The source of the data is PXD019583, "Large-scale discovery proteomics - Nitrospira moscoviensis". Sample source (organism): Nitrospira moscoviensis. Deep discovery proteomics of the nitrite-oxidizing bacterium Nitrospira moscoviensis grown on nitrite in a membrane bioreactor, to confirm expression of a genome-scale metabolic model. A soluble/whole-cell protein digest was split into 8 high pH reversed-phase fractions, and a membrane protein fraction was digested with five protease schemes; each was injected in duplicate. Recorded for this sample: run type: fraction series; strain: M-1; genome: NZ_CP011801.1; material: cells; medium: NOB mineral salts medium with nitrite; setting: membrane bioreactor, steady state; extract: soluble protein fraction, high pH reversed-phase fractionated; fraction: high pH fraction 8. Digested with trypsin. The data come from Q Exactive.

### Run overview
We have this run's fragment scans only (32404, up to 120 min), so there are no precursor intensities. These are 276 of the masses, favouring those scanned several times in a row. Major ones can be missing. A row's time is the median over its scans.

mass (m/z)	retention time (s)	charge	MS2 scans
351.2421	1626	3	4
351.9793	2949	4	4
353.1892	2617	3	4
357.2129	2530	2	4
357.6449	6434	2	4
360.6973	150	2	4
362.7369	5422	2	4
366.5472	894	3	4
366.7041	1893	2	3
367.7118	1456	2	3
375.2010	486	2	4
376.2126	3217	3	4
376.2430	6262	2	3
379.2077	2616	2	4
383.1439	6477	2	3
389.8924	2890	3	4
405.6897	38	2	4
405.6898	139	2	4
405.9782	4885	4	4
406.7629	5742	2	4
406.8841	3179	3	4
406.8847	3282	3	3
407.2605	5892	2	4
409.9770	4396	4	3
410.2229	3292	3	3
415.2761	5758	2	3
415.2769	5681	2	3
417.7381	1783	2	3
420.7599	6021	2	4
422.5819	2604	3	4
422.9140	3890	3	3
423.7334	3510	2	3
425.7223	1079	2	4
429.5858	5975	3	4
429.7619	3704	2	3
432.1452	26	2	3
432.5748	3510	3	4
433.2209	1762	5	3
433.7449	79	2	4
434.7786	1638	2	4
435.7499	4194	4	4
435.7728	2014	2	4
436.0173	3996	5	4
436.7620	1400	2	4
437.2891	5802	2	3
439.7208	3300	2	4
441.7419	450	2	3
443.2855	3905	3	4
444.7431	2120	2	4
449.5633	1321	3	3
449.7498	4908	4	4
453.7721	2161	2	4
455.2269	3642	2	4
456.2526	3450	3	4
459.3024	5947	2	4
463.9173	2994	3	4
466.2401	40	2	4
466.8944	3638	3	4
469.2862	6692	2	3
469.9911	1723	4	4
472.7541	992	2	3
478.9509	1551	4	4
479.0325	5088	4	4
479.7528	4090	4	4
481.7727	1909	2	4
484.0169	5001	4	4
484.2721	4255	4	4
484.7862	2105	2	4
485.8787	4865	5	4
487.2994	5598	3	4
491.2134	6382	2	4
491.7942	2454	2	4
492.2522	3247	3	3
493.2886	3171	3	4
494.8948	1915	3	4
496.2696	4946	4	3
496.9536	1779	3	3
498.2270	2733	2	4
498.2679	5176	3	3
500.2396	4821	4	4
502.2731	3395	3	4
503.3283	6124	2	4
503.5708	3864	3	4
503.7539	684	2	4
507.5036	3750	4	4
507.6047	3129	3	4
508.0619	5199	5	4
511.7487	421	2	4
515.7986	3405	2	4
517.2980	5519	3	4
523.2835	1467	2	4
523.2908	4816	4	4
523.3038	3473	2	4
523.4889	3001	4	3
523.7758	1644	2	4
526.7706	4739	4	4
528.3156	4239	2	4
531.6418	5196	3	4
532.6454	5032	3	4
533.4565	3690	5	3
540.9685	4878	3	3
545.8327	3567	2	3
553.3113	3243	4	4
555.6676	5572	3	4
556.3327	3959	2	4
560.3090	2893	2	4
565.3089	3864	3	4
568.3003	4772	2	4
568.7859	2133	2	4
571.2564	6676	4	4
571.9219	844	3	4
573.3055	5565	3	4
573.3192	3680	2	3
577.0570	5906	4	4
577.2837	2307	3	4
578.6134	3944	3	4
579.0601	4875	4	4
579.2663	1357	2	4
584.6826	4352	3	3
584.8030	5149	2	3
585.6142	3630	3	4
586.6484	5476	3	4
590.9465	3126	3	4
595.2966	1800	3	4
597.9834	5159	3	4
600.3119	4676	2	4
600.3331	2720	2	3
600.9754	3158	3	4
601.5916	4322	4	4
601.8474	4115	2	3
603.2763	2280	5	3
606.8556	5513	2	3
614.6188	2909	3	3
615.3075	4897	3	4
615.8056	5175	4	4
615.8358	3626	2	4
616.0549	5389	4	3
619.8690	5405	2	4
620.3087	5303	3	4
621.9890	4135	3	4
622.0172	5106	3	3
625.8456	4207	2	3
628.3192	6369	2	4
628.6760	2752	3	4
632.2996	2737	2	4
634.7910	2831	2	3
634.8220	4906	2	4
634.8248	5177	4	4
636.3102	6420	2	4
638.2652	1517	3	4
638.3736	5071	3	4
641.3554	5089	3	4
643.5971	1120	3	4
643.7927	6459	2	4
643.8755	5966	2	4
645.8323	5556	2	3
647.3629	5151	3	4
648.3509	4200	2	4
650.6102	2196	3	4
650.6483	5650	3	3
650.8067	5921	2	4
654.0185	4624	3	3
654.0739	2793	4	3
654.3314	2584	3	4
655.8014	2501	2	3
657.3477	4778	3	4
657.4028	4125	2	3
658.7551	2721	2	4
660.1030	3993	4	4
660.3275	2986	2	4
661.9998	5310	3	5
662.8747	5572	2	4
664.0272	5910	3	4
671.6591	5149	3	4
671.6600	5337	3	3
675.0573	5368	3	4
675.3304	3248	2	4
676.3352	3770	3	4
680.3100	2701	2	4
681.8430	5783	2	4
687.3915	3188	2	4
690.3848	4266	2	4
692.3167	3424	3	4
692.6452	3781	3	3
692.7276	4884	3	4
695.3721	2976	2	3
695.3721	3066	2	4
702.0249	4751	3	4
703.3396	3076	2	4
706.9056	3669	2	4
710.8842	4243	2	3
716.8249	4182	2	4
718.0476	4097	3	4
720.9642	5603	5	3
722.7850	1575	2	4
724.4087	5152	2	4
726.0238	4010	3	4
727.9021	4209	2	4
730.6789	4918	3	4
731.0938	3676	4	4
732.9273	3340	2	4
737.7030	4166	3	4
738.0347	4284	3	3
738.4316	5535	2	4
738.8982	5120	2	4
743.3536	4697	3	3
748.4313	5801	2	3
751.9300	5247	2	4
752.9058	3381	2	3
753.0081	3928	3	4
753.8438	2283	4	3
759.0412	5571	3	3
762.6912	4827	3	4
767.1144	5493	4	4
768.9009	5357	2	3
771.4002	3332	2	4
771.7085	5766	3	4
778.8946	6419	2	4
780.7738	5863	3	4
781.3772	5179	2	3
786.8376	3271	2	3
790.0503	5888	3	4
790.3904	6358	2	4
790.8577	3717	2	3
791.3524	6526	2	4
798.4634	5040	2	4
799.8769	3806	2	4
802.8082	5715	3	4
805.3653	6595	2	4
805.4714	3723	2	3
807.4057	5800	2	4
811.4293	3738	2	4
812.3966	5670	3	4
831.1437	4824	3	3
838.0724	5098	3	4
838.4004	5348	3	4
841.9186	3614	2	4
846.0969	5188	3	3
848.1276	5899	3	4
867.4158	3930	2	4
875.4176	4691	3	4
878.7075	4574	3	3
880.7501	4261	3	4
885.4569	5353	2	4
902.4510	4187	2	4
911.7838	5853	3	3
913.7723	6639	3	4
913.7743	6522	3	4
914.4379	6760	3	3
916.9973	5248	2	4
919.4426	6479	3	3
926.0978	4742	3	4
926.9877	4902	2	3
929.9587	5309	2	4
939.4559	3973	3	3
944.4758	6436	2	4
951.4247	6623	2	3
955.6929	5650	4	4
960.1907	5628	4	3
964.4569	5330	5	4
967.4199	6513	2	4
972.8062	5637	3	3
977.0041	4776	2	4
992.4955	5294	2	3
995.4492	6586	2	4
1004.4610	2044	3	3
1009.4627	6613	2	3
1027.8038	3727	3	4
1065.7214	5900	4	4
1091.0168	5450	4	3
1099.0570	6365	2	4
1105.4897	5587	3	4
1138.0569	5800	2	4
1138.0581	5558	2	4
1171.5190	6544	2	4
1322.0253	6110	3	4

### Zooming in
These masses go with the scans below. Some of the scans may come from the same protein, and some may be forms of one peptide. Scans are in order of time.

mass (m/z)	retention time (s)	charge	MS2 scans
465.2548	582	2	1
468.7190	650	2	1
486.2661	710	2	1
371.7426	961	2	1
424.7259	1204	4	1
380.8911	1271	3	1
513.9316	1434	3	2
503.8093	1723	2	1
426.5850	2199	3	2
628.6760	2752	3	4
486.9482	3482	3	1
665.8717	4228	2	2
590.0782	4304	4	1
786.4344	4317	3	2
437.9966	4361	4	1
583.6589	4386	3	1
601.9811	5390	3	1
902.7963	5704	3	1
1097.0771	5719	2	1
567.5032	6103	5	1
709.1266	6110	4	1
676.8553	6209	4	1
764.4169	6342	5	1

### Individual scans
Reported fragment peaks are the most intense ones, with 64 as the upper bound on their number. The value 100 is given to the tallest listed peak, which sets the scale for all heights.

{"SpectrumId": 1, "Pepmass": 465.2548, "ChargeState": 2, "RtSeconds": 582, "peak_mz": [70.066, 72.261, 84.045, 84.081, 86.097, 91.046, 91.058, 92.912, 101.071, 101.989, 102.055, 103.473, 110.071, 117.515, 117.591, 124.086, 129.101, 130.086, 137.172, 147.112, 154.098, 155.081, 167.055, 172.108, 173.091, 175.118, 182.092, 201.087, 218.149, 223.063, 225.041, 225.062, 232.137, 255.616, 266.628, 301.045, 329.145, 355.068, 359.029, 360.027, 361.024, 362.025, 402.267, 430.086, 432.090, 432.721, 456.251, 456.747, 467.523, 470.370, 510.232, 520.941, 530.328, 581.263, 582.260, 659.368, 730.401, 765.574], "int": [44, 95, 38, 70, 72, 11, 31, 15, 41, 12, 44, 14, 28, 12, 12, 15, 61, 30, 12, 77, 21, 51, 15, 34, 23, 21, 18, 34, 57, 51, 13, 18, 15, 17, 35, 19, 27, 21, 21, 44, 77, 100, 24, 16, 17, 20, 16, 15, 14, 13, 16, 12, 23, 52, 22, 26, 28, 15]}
Fragment annotation:
147.112: y1
218.149: y2
402.267: y4
530.328: y5
659.368: y6
730.401: y7
129.101: y1-H2O
130.086: y1-NH3
182.092: b2-H2O
510.232: b5-H2O
581.263: b6-H2O
101.071: a1
172.108: a2
456.251: precursor-H2O 2+
329.145: int AEQ
84.045: Imm-E-H2O
84.081: Imm-K-NH3
86.097: Imm-L/I
102.055: Imm-E
Leading candidate: QAAEQALAK, 99%

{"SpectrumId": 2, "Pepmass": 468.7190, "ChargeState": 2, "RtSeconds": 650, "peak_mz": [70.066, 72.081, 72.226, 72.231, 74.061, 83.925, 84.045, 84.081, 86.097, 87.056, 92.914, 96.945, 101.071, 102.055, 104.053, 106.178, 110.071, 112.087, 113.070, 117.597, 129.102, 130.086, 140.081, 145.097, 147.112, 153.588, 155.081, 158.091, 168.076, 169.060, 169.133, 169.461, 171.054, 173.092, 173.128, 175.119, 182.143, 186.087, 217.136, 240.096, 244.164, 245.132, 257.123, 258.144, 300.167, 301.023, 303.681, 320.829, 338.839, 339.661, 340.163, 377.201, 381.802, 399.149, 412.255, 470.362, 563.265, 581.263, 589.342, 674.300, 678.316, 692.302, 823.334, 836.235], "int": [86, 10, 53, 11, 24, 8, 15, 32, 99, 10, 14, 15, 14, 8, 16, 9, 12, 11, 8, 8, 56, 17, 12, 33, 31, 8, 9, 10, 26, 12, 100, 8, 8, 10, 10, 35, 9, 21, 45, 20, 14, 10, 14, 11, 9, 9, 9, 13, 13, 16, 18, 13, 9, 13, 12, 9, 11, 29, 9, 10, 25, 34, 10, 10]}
Fragment annotation:
147.112: y1
377.201: y3
563.265: y5
692.302: y6
823.334: y7
245.132: b2
129.102: y1-H2O
130.086: y1-NH3
258.144: y2-H2O
674.300: y6-H2O
217.136: a2
74.061: Imm-T
84.045: Imm-E-H2O
84.081: Imm-K-NH3
86.097: Imm-L/I
102.055: Imm-E
104.053: Imm-M
Leading candidate: LMEGETEK, 99%

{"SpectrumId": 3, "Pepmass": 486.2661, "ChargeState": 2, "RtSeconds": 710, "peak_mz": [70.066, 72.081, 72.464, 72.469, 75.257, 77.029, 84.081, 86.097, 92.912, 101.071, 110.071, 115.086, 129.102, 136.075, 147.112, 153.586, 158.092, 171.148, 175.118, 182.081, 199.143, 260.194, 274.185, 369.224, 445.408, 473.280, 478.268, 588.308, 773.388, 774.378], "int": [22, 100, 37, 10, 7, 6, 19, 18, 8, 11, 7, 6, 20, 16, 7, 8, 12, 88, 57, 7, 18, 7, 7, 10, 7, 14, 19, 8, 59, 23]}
Fragment annotation:
175.118: y1
274.185: y2
473.280: y4
588.308: y5
773.388: y7
199.143: b2
158.092: y1-NH3
171.148: a2
72.081: Imm-V
101.071: Imm-Q
Leading candidate: VVGQDQAVR, 99%

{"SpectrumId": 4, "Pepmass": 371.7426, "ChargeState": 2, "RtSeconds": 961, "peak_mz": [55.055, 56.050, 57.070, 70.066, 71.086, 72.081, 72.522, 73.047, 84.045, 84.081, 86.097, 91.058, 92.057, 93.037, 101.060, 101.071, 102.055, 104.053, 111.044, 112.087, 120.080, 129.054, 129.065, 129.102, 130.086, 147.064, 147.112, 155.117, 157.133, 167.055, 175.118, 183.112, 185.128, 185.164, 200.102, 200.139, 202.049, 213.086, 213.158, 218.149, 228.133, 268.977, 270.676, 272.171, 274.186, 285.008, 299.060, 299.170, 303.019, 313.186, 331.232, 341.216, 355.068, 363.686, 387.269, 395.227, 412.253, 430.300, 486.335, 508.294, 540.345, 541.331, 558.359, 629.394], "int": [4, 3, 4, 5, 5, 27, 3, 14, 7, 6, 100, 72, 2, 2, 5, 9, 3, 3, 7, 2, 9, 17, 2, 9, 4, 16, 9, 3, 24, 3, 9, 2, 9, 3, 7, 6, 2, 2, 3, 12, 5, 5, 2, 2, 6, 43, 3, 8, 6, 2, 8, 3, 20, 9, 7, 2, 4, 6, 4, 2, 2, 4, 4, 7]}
Fragment annotation:
147.112: y1
218.149: y2
331.232: y3
430.300: y4
558.359: y5
629.394: y6
185.128: b2
313.186: b3
412.253: b4
129.102: y1-H2O
130.086: y1-NH3
200.139: y2-H2O
541.331: y5-NH3
395.227: b4-NH3
157.133: a2
299.170: int AQV
341.216: int QVL
72.081: Imm-V
84.045: Imm-Q-NH3
84.081: Imm-K-NH3
86.097: Imm-L/I
101.071: Imm-Q
Leading candidate: LAQVLAK, 99%

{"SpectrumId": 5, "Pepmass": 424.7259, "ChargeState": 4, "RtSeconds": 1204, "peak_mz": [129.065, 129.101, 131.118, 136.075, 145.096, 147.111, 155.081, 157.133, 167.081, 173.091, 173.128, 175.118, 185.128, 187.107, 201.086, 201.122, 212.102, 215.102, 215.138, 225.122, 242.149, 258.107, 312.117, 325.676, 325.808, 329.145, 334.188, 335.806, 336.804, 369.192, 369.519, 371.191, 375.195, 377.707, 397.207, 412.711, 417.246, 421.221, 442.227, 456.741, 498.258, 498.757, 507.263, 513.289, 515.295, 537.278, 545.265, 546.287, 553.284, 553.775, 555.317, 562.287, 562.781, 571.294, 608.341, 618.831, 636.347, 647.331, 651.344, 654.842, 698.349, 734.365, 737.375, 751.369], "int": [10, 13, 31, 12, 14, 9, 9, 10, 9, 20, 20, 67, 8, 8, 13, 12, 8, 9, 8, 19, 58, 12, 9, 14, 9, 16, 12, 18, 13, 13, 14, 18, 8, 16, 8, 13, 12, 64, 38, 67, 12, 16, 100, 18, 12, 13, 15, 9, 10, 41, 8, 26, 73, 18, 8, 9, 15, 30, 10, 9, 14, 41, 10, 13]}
Fragment annotation:
175.118: y1
334.188: y5 2+
377.707: y6 2+
421.221: y7 2+
456.741: y8 2+
507.263: y9 2+
571.294: y10 2+
242.149: b2
371.191: b3
442.227: b4
555.317: b5
513.289: y4-NH3
325.676: y5-NH3 2+
737.375: y6-NH3
369.192: y6-NH3 2+
412.711: y7-NH3 2+
498.258: y9-H2O 2+
498.757: y9-NH3 2+
562.287: y10-H2O 2+
562.781: y10-NH3 2+
618.831: y11-H2O 2+
654.842: y12-NH3 2+
225.122: b2-NH3
145.096: int TA-CO
155.081: int TA-H2O
157.133: int AL-CO
173.091: int TA
185.128: int AL
201.086: int EA
258.107: int QE
329.145: int QEA
Leading candidate: LQEALQTASSHAQRR, 99%
Probable second peptide in the scan: ISTELER (2+), giving b2 201.122, y3 417.246, y4 546.287, y5 647.331, y6 734.365

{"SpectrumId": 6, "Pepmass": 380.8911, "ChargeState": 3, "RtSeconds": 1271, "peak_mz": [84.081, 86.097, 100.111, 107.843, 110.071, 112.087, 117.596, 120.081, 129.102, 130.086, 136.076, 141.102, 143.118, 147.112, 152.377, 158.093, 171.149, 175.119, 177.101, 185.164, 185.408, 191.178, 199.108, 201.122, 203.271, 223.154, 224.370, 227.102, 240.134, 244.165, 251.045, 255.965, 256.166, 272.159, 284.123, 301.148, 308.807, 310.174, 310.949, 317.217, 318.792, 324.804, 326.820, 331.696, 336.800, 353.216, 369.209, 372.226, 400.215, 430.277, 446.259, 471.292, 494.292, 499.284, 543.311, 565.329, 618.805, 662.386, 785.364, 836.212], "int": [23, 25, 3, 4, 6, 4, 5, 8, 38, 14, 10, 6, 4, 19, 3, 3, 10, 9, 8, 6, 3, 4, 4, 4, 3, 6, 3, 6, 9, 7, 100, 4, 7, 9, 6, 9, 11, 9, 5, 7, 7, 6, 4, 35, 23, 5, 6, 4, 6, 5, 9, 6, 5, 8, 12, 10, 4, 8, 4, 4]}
Fragment annotation:
147.112: y1
317.217: y3
446.259: y4
543.311: y5
272.159: y5 2+
499.284: b5
129.102: y1-H2O
130.086: y1-NH3
171.149: a2
471.292: a5
84.081: Imm-K-NH3
86.097: Imm-L/I
Leading candidate: VVKGDVPEGLK, 99%

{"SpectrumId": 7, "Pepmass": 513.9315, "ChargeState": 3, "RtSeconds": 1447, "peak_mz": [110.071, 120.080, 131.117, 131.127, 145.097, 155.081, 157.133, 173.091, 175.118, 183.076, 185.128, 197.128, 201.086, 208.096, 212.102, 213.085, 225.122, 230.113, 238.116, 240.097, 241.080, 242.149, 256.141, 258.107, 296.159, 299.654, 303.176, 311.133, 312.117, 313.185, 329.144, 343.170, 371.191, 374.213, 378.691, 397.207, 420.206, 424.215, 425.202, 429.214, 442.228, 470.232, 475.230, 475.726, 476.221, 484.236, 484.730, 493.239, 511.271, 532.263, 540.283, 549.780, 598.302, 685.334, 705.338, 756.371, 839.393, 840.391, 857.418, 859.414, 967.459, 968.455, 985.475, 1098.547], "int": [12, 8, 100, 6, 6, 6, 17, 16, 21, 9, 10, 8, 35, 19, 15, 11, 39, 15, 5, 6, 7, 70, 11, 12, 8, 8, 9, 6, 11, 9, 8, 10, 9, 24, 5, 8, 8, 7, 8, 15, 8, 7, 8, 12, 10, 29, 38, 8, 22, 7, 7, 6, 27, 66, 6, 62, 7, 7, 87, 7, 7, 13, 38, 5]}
Against scan 5, the neutral mass is about 156.10 Da lighter. The peaks in common include that scan's b2, b3, b4 and y1. Moved by the same mass, divided by the ion's charge: scan 5's y5 2+ to 256.141 (y4 2+ here), y6 2+ to 299.654 (y5 2+ here), y7 2+ to 343.170 (y6 2+ here), y8 2+ to 378.691 (y7 2+ here), y9 2+ to 429.214 (y8 2+ here).
Fragment annotation:
175.118: y1
303.176: y2
374.213: y3
511.271: y4
256.141: y4 2+
598.302: y5
299.654: y5 2+
685.334: y6
343.170: y6 2+
756.371: y7
378.691: y7 2+
857.418: y8
429.214: y8 2+
985.475: y9
493.239: y9 2+
549.780: y10 2+
242.149: b2
371.191: b3
442.228: b4
840.391: y8-NH3
420.206: y8-H2O 2+
967.459: y9-H2O
968.455: y9-NH3
484.236: y9-H2O 2+
484.730: y9-NH3 2+
705.338: y13-NH3 2+
225.122: b2-NH3
424.215: b4-H2O
425.202: b4-NH3
145.097: int TA-CO
155.081: int TA-H2O
157.133: int AL-CO
173.091: int TA
183.076: int EA-H2O
185.128: int AL
201.086: int EA
212.102: int QT-H2O
230.113: int QT
240.097: int QE-H2O
258.107: int QE
311.133: int QEA-H2O
313.185: int ALQ
329.144: int QEA
110.071: Imm-H
Leading candidate: LQEALQTASSHAQR, 99%

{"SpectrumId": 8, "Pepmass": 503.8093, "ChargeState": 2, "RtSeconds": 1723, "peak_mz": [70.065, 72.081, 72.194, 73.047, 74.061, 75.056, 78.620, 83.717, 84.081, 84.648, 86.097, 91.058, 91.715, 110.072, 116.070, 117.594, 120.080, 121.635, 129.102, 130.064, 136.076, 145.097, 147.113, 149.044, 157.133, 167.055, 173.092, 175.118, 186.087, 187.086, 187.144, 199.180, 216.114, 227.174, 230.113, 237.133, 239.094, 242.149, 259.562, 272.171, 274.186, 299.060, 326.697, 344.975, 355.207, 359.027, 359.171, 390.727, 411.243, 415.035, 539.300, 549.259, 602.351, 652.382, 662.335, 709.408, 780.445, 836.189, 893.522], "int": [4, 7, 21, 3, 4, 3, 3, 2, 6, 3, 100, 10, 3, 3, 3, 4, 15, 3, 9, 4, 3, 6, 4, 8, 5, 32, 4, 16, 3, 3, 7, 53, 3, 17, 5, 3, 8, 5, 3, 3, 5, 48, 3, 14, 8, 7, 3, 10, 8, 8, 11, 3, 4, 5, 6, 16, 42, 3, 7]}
Fragment annotation:
175.118: y1
274.186: y2
411.243: y3
539.300: y4
652.382: y5
326.697: y5 2+
709.408: y6
355.207: y6 2+
780.445: y7
390.727: y7 2+
893.522: y8
227.174: b2
199.180: a2
237.133: int HV
242.149: int LQ
72.081: Imm-V
86.097: Imm-L/I
110.072: Imm-H
Leading candidate: LLAGLQHVR, 99%

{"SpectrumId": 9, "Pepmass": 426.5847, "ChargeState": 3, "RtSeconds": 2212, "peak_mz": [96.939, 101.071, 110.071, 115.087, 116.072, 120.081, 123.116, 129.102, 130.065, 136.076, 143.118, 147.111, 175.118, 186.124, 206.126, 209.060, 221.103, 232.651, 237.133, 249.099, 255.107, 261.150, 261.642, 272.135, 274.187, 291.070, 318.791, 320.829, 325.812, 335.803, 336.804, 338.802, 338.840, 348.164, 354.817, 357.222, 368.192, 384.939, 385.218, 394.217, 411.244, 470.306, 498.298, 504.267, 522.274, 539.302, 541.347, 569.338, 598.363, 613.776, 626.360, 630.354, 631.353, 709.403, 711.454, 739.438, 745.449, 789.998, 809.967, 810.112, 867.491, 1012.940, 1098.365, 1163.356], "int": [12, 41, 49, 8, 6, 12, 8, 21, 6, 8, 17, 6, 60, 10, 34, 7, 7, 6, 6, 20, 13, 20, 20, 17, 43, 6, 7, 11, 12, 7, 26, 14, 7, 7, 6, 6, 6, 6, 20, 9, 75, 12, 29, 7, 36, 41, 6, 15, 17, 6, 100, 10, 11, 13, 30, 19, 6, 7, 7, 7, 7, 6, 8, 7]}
Relative to scan 8, this peptide measures about 271.13 Da heavier. Recurring here: that scan's y1, y2, y3, y4 and y6. Shifted by that mass: scan 8's b2 to 498.298 (b4 here).
Fragment annotation:
175.118: y1
274.187: y2
411.244: y3
206.126: y3 2+
539.302: y4
709.403: y6
272.135: b2
385.218: b3
498.298: b4
569.338: b5
626.360: b6
739.438: b7
394.217: y3-NH3
522.274: y4-NH3
261.642: y4-NH3 2+
255.107: b2-NH3
368.192: b3-NH3
357.222: a3
470.306: a4
598.363: a6
237.133: int HV
101.071: Imm-Q
110.071: Imm-H
Leading candidate: DRLLAGLQHVR, 99%

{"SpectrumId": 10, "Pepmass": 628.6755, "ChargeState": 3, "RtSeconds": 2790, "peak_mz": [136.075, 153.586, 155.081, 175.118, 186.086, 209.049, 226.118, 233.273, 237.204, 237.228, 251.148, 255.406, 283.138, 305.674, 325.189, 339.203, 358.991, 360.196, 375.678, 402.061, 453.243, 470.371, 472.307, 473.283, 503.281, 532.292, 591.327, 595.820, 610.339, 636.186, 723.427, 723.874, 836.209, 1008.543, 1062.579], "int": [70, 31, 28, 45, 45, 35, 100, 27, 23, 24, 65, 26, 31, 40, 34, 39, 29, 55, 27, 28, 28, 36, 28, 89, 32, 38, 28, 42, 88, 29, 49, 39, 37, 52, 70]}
Fragment annotation:
175.118: y1
360.196: y3
473.283: y4
610.339: y5
305.674: y5 2+
723.427: y6
503.281: y9 2+
1062.579: y10
595.820: y12 2+
723.874: y15 2+
339.203: b3
186.086: int GAG
226.118: int AGP
283.138: int PGQ
453.243: int PQVQ
Leading candidate: LPQVQGAGAGPGQIHIANR, 99%

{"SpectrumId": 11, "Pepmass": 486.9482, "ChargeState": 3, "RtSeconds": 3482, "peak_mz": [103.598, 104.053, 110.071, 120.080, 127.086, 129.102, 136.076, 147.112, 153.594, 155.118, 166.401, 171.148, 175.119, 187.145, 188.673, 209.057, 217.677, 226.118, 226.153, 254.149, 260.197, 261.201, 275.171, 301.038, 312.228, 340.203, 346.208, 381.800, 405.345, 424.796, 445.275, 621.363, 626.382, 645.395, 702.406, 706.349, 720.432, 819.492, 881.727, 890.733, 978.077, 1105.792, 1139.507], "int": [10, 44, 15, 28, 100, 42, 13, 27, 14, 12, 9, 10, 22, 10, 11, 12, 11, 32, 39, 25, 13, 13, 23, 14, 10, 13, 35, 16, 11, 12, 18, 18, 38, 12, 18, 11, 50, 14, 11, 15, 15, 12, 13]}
Fragment annotation:
147.112: y1
275.171: y3
346.208: y4
445.275: y5
645.395: y7
702.406: y8
626.382: b6
129.102: y1-H2O
155.118: b3-H2O 2+
104.053: Imm-M
Leading candidate: KVVALDMGSLVAGAK, 99%

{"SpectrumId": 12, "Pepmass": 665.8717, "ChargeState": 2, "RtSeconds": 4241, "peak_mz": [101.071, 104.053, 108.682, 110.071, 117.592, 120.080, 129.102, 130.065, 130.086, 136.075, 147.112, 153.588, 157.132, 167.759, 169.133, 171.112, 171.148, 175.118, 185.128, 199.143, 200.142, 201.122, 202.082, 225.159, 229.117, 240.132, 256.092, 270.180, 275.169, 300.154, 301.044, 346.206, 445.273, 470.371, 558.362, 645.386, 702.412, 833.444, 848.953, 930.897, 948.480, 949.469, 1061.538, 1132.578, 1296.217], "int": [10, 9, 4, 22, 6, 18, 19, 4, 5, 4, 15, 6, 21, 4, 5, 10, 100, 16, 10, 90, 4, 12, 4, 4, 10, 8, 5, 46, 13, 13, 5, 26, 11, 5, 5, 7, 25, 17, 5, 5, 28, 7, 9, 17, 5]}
Compared with scan 11, this peptide measures about 128.09 Da lighter. Shared peaks include that scan's y1, y3, y4, y5, y7 and y8.
Fragment annotation:
147.112: y1
275.169: y3
346.206: y4
445.273: y5
558.362: y6
645.386: y7
702.412: y8
833.444: y9
948.480: y10
199.143: b2
270.180: b3
129.102: y1-H2O
130.086: y1-NH3
201.122: y2-NH3
171.148: a2
157.132: int AL-CO
171.112: int VA
185.128: int AL
229.117: int LD
300.154: int ALD
104.053: Imm-M
Leading candidate: VVALDMGSLVAGAK, 99%

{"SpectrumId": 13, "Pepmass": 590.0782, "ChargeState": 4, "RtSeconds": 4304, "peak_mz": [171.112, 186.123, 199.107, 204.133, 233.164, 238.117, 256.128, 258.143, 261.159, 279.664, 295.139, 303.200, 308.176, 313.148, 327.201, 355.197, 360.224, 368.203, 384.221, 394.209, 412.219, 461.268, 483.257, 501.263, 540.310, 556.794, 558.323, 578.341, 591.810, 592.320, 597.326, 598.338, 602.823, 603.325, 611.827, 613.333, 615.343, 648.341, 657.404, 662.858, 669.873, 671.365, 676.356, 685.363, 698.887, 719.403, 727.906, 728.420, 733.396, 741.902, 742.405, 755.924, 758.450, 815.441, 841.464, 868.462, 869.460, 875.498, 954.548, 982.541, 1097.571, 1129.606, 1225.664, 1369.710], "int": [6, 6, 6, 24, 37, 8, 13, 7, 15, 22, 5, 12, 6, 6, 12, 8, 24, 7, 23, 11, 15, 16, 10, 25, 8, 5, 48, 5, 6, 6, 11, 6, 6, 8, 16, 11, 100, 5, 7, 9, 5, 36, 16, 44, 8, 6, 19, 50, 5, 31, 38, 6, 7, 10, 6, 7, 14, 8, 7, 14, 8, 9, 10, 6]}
Fragment annotation:
204.133: y2
303.200: y3
360.224: y4
461.268: y5
558.323: y6
279.664: y6 2+
615.343: y7
308.176: y7 2+
728.420: y8
875.498: y9
258.143: b3
501.263: b5
868.462: b8
483.257: b9 2+
611.827: b12 2+
1369.710: b13
685.363: b13 2+
741.902: b14 2+
815.441: b15 2+
186.123: y2-H2O
540.310: y6-H2O
597.326: y7-H2O
602.823: b12-H2O 2+
676.356: b13-H2O 2+
733.396: b14-NH3 2+
1097.571: b22-NH3 2+
171.112: int GI
199.107: int PT
233.164: int FL-CO
238.117: int GPT-H2O
256.128: int GPT
261.159: int FL
313.148: int GPTG
355.197: int PIGS
368.203: int PNR
412.219: int PTGVG
578.341: int PNRPI
603.325: b12-H2O 2+ isotope
742.405: b14 2+ isotope
Leading candidate: SGIKDPNRPIGSFLFLGPTGVGK, 99%

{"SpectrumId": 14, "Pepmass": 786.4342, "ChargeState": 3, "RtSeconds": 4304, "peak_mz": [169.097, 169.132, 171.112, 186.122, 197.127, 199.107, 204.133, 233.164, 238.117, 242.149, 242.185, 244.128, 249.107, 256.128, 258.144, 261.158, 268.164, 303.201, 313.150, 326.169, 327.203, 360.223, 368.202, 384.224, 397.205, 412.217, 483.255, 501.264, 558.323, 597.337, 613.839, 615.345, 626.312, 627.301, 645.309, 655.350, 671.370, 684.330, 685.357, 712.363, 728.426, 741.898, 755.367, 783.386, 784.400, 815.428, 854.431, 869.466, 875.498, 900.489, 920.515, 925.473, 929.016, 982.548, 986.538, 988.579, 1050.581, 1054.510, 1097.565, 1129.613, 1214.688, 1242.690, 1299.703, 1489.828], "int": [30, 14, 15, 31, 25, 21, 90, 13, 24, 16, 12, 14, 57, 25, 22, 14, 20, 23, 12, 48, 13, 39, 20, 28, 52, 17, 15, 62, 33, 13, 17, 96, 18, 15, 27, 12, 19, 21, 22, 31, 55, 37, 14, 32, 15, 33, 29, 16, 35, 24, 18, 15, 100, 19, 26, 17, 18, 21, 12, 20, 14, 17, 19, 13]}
The same neutral mass as scan 13, in a different charge state and at about the same time. Recurring here: that scan's b15 2+, y2, y3, y4, y6, y7, y8 and y9.
Fragment annotation:
204.133: y2
303.201: y3
360.223: y4
558.323: y6
615.345: y7
728.426: y8
875.498: y9
988.579: y10
1489.828: y15
929.016: y18 2+
986.538: y19 2+
1050.581: y20 2+
258.144: b3
501.264: b5
712.363: b7
483.255: b9 2+
685.357: b13 2+
741.898: b14 2+
815.428: b15 2+
900.489: b17 2+
186.122: y2-H2O
597.337: y7-H2O
920.515: y18-NH3 2+
1097.565: b22-NH3 2+
171.112: int GI
199.107: int PT
233.164: int FL-CO
238.117: int GPT-H2O
242.185: int IK
244.128: int KD
256.128: int GPT
261.158: int FL
268.164: int PIG
313.150: int GPTG
368.202: int PNR
412.217: int PTGVG
Leading candidate: SGIKDPNRPIGSFLFLGPTGVGK, 99%

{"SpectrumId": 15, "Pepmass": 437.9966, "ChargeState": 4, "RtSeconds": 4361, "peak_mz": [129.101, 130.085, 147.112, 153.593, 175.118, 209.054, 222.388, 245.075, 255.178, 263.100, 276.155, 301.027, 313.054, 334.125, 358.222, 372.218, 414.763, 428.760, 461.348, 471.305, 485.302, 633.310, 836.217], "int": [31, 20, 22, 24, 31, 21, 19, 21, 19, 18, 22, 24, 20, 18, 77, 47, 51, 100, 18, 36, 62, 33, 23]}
Fragment annotation:
147.112: y1
276.155: y2
633.310: y5
372.218: b6 2+
428.760: b7 2+
485.302: b8 2+
129.101: y1-H2O
130.085: y1-NH3
245.075: int DE
263.100: int FD
Leading candidate: RRPFSVILFDEIEK, 90%

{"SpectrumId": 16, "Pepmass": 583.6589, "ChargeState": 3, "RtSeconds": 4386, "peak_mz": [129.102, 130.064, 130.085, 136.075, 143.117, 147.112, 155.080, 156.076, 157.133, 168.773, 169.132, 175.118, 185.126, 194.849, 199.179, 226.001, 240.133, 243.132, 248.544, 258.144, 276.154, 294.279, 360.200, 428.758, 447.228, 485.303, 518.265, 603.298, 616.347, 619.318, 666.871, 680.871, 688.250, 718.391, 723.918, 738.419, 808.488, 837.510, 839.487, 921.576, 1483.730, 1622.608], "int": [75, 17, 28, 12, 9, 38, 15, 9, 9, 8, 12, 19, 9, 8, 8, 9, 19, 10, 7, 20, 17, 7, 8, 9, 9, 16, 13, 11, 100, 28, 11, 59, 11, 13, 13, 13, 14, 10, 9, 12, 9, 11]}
Same neutral mass as scan 15, in a different charge state and at about the same time. Recurring here: scan 15's b7 2+, b8 2+, y1 and y2.
Fragment annotation:
147.112: y1
276.154: y2
447.228: y7 2+
428.758: b7 2+
485.303: b8 2+
616.347: b10 2+
680.871: b11 2+
129.102: y1-H2O
130.085: y1-NH3
258.144: y2-H2O
839.487: b7-NH3
243.132: int EI
Leading candidate: RRPFSVILFDEIEK, 90%

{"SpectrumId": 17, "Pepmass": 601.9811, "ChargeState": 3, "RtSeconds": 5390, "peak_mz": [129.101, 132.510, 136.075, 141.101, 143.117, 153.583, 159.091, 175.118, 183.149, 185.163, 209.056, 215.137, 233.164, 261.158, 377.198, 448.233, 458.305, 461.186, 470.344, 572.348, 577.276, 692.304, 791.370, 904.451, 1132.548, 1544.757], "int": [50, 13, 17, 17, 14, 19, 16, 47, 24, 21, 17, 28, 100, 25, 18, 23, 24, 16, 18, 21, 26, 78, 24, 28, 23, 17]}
Fragment annotation:
175.118: y1
377.198: y3
448.233: y4
577.276: y5
692.304: y6
791.370: y7
904.451: y8
1132.548: y10
261.158: b2
233.164: a2
Leading candidate: FLPDKAIDLVDEAMAR, 99%

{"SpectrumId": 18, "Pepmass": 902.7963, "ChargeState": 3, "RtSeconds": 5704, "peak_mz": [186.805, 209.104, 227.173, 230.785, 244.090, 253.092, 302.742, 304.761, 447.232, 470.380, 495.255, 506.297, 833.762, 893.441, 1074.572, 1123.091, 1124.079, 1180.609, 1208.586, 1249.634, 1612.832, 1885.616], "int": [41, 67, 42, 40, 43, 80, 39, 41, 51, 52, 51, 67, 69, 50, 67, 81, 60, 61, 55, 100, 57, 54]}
Fragment annotation:
447.232: y4
495.255: y9 2+
1123.091: y20 2+
1180.609: y21 2+
209.104: b2
Leading candidate: AHHDVFNVLLQVLDDGRLTDSQGR as its M+1 isotope, 60%

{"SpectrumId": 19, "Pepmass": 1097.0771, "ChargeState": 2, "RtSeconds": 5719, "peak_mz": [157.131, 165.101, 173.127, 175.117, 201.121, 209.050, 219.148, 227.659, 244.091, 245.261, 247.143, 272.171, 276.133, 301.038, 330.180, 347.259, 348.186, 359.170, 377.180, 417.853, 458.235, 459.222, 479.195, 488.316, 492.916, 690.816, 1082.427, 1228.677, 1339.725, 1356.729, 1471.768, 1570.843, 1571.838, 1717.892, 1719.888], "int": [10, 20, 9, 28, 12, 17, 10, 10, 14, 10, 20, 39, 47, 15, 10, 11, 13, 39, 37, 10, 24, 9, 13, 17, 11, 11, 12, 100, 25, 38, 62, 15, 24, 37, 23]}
Fragment annotation:
175.117: y1
488.316: y4
1228.677: y11
1356.729: y12
1471.768: y13
1570.843: y14
1717.892: y15
276.133: b2
377.180: b3
1339.725: y12-NH3
359.170: b3-H2O
458.235: b4-H2O
459.222: b4-NH3
173.127: int TV-CO
201.121: int TV
219.148: int VF-CO
244.091: int DQ
247.143: int VF
1571.838: y14 isotope
Leading candidate: FQTVFVDQPSVENTISILR, 99%

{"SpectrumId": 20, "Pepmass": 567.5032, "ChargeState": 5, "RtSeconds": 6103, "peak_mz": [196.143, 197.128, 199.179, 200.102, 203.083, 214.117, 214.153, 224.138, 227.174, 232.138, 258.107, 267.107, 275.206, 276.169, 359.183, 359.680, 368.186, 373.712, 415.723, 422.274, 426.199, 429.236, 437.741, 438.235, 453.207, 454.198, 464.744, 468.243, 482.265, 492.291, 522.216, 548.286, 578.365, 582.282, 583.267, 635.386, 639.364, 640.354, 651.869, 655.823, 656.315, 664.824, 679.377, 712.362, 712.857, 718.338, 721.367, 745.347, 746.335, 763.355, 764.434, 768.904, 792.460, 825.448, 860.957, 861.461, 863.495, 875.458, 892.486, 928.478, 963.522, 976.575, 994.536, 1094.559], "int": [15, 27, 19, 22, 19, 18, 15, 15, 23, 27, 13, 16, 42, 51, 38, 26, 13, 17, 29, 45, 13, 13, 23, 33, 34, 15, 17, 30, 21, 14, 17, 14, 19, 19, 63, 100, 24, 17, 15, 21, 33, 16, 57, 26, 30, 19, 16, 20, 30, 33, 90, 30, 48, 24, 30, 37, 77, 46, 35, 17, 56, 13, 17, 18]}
Fragment annotation:
275.206: y2
422.274: y3
578.365: y5
635.386: y6
764.434: y7
892.486: y8
963.522: y9
482.265: y9 2+
1094.559: y10
763.355: b6
664.824: b11 2+
721.367: b12 2+
373.712: y7-H2O 2+
875.458: y8-NH3
437.741: y8-H2O 2+
438.235: y8-NH3 2+
224.138: b2-H2O
468.243: b4-NH3
582.282: b5-H2O
583.267: b5-NH3
745.347: b6-H2O
746.335: b6-NH3
655.823: b11-H2O 2+
656.315: b11-NH3 2+
712.362: b12-H2O 2+
712.857: b12-NH3 2+
768.904: b13-H2O 2+
825.448: b14-H2O 2+
860.957: b15-H2O 2+
861.461: b15-NH3 2+
214.153: a2
199.179: int IL-CO
200.102: int AQ
203.083: int AM
214.117: int GGV
227.174: int IL
258.107: int QE
267.107: int EH
276.169: int FK
429.236: int LSVE
453.207: int SVEH
522.216: int KDDY
Leading candidate: QLKDDYLSVEHILLAMAQEGGVFKK as its M+1 isotope, 90%

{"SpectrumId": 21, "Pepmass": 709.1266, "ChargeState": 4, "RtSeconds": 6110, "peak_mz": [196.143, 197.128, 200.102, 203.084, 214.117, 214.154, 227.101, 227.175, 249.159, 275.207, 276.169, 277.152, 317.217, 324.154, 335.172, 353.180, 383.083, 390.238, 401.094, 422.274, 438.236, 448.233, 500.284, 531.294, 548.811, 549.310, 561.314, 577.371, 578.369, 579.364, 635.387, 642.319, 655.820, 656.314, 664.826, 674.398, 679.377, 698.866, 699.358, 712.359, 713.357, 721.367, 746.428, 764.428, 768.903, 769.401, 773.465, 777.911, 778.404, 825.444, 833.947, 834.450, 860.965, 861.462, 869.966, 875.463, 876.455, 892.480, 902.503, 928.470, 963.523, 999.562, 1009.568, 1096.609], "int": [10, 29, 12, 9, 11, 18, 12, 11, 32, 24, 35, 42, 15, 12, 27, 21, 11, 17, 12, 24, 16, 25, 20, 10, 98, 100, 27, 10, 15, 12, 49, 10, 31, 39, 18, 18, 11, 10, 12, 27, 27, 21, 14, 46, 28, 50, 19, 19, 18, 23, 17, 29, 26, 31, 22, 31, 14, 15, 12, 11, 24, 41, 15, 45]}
Fragment annotation:
275.207: y2
422.274: y3
578.369: y5
635.387: y6
764.428: y7
892.480: y8
963.523: y9
876.455: b7
664.826: b11 2+
721.367: b12 2+
777.911: b13 2+
834.450: b14 2+
869.966: b15 2+
746.428: y7-H2O
875.463: y8-NH3
438.236: y8-NH3 2+
655.820: b11-H2O 2+
656.314: b11-NH3 2+
712.359: b12-H2O 2+
768.903: b13-H2O 2+
769.401: b13-NH3 2+
825.444: b14-H2O 2+
860.965: b15-H2O 2+
861.462: b15-NH3 2+
214.154: a2
200.102: int AQ
203.084: int AM
214.117: int GGV
227.175: int IL
249.159: int YL-CO
276.169: int FK
277.152: int YL
Leading candidate: QLKDDYLSVEHILLAMAQEGGVFKK as its M+1 isotope, 99%

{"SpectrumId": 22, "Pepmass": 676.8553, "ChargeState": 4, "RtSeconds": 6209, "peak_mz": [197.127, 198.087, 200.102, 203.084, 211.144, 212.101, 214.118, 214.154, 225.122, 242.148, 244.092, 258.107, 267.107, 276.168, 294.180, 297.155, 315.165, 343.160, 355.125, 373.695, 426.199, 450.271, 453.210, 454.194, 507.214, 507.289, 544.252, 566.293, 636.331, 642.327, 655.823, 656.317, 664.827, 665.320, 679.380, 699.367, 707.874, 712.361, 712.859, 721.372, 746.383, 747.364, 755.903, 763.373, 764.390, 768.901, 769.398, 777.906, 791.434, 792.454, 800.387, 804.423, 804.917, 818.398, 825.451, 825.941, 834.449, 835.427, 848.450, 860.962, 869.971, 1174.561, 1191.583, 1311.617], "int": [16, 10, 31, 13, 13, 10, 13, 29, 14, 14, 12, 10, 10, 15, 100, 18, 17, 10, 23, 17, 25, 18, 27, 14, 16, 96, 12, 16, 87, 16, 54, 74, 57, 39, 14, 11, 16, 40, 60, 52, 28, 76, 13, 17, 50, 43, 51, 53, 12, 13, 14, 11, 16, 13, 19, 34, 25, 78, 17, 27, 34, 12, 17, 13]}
Fragment annotation:
294.180: y2
197.127: y3 2+
450.271: y4
507.289: y5
636.331: y6
764.390: y7
835.427: y8
242.148: b2
1191.583: b10
664.827: b11 2+
721.372: b12 2+
777.906: b13 2+
834.449: b14 2+
869.971: b15 2+
276.168: y2-H2O
746.383: y7-H2O
747.364: y7-NH3
373.695: y7-H2O 2+
818.398: y8-NH3
225.122: b2-NH3
1174.561: b10-NH3
1311.617: b11-NH3
655.823: b11-H2O 2+
656.317: b11-NH3 2+
712.361: b12-H2O 2+
712.859: b12-NH3 2+
768.901: b13-H2O 2+
769.398: b13-NH3 2+
825.451: b14-H2O 2+
825.941: b14-NH3 2+
860.962: b15-H2O 2+
214.154: a2
200.102: int AQ
203.084: int AM
214.118: int GGV
244.092: int EGG
258.107: int QE
267.107: int EH
343.160: int EGGV
453.210: int SVEH
Leading candidate: QLKDDYLSVEHILLAMAQEGGVFK, 99%

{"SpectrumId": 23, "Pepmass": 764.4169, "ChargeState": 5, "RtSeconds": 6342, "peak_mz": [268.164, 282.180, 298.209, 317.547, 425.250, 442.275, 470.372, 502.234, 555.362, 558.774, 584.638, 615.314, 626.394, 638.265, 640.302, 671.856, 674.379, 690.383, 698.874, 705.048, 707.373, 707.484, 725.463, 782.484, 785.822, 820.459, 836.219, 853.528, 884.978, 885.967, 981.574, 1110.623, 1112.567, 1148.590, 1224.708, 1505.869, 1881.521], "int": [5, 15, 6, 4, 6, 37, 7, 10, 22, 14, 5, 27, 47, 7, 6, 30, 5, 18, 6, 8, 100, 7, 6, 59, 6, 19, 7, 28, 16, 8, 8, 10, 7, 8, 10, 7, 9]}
Fragment annotation:
442.275: y4
555.362: y5
626.394: y6
725.463: y7
782.484: y8
853.528: y9
981.574: y10
1110.623: y11
502.234: b9 2+
558.774: b10 2+
615.314: b11 2+
671.856: b12 2+
707.373: b13 2+
820.459: b15 2+
884.978: b16 2+
425.250: y4-NH3
1112.567: b21-NH3 2+
268.164: int PAV
282.180: int PAL
298.209: int LLA
Leading candidate: SHQGIDVEHLLLALLEQEGGTAPALLEQAGVALPAVR as its M+2 isotope, 90%

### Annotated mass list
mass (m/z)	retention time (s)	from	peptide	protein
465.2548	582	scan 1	QAAEQALAK	clpB
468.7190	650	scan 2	LMEGETEK	clpB
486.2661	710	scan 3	VVGQDQAVR	clpB
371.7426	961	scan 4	LAQVLAK	clpB
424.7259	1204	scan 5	LQEALQTASSHAQRR	clpB
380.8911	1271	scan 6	VVKGDVPEGLK	clpB
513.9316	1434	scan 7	LQEALQTASSHAQR	clpB
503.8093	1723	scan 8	LLAGLQHVR	clpB
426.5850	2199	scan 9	DRLLAGLQHVR	clpB
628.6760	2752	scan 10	LPQVQGAGAGPGQIHIANR	clpB
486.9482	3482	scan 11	KVVALDMGSLVAGAK	clpB
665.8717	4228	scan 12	VVALDMGSLVAGAK	clpB
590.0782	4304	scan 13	SGIKDPNRPIGSFLFLGPTGVGK	clpB
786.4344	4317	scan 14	SGIKDPNRPIGSFLFLGPTGVGK	clpB
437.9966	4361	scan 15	RRPFSVILFDEIEK	clpB
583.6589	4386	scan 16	RRPFSVILFDEIEK	clpB
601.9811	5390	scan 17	FLPDKAIDLVDEAMAR	clpB
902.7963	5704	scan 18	AHHDVFNVLLQVLDDGRLTDSQGR as its M+1 isotope (uncertain)	clpB, if the peptide is right
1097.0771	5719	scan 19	FQTVFVDQPSVENTISILR	clpB
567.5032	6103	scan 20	QLKDDYLSVEHILLAMAQEGGVFKK as its M+1 isotope	clpB
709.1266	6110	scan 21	QLKDDYLSVEHILLAMAQEGGVFKK as its M+1 isotope	clpB
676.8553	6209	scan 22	QLKDDYLSVEHILLAMAQEGGVFK	clpB
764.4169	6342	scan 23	SHQGIDVEHLLLALLEQEGGTAPALLEQAGVALPAVR as its M+2 isotope	clpB

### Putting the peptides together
- Scans 1, 2, 3, 4, 5, 6, 7, 8, 9, 10, 11, 12, 13, 14, 15, 16, 17, 19, 20, 21, 22 and 23: 19 peptides of Chaperone protein ClpB (clpB, A0A0K2GCG7). These scans cover residues 10-96, 103-127, 133-143, 222-232, 235-249, 332-350, 384-399, 554-561, 573-581, 592-614 and 671-684 of its 865 residues. Scan 18 may belong here too.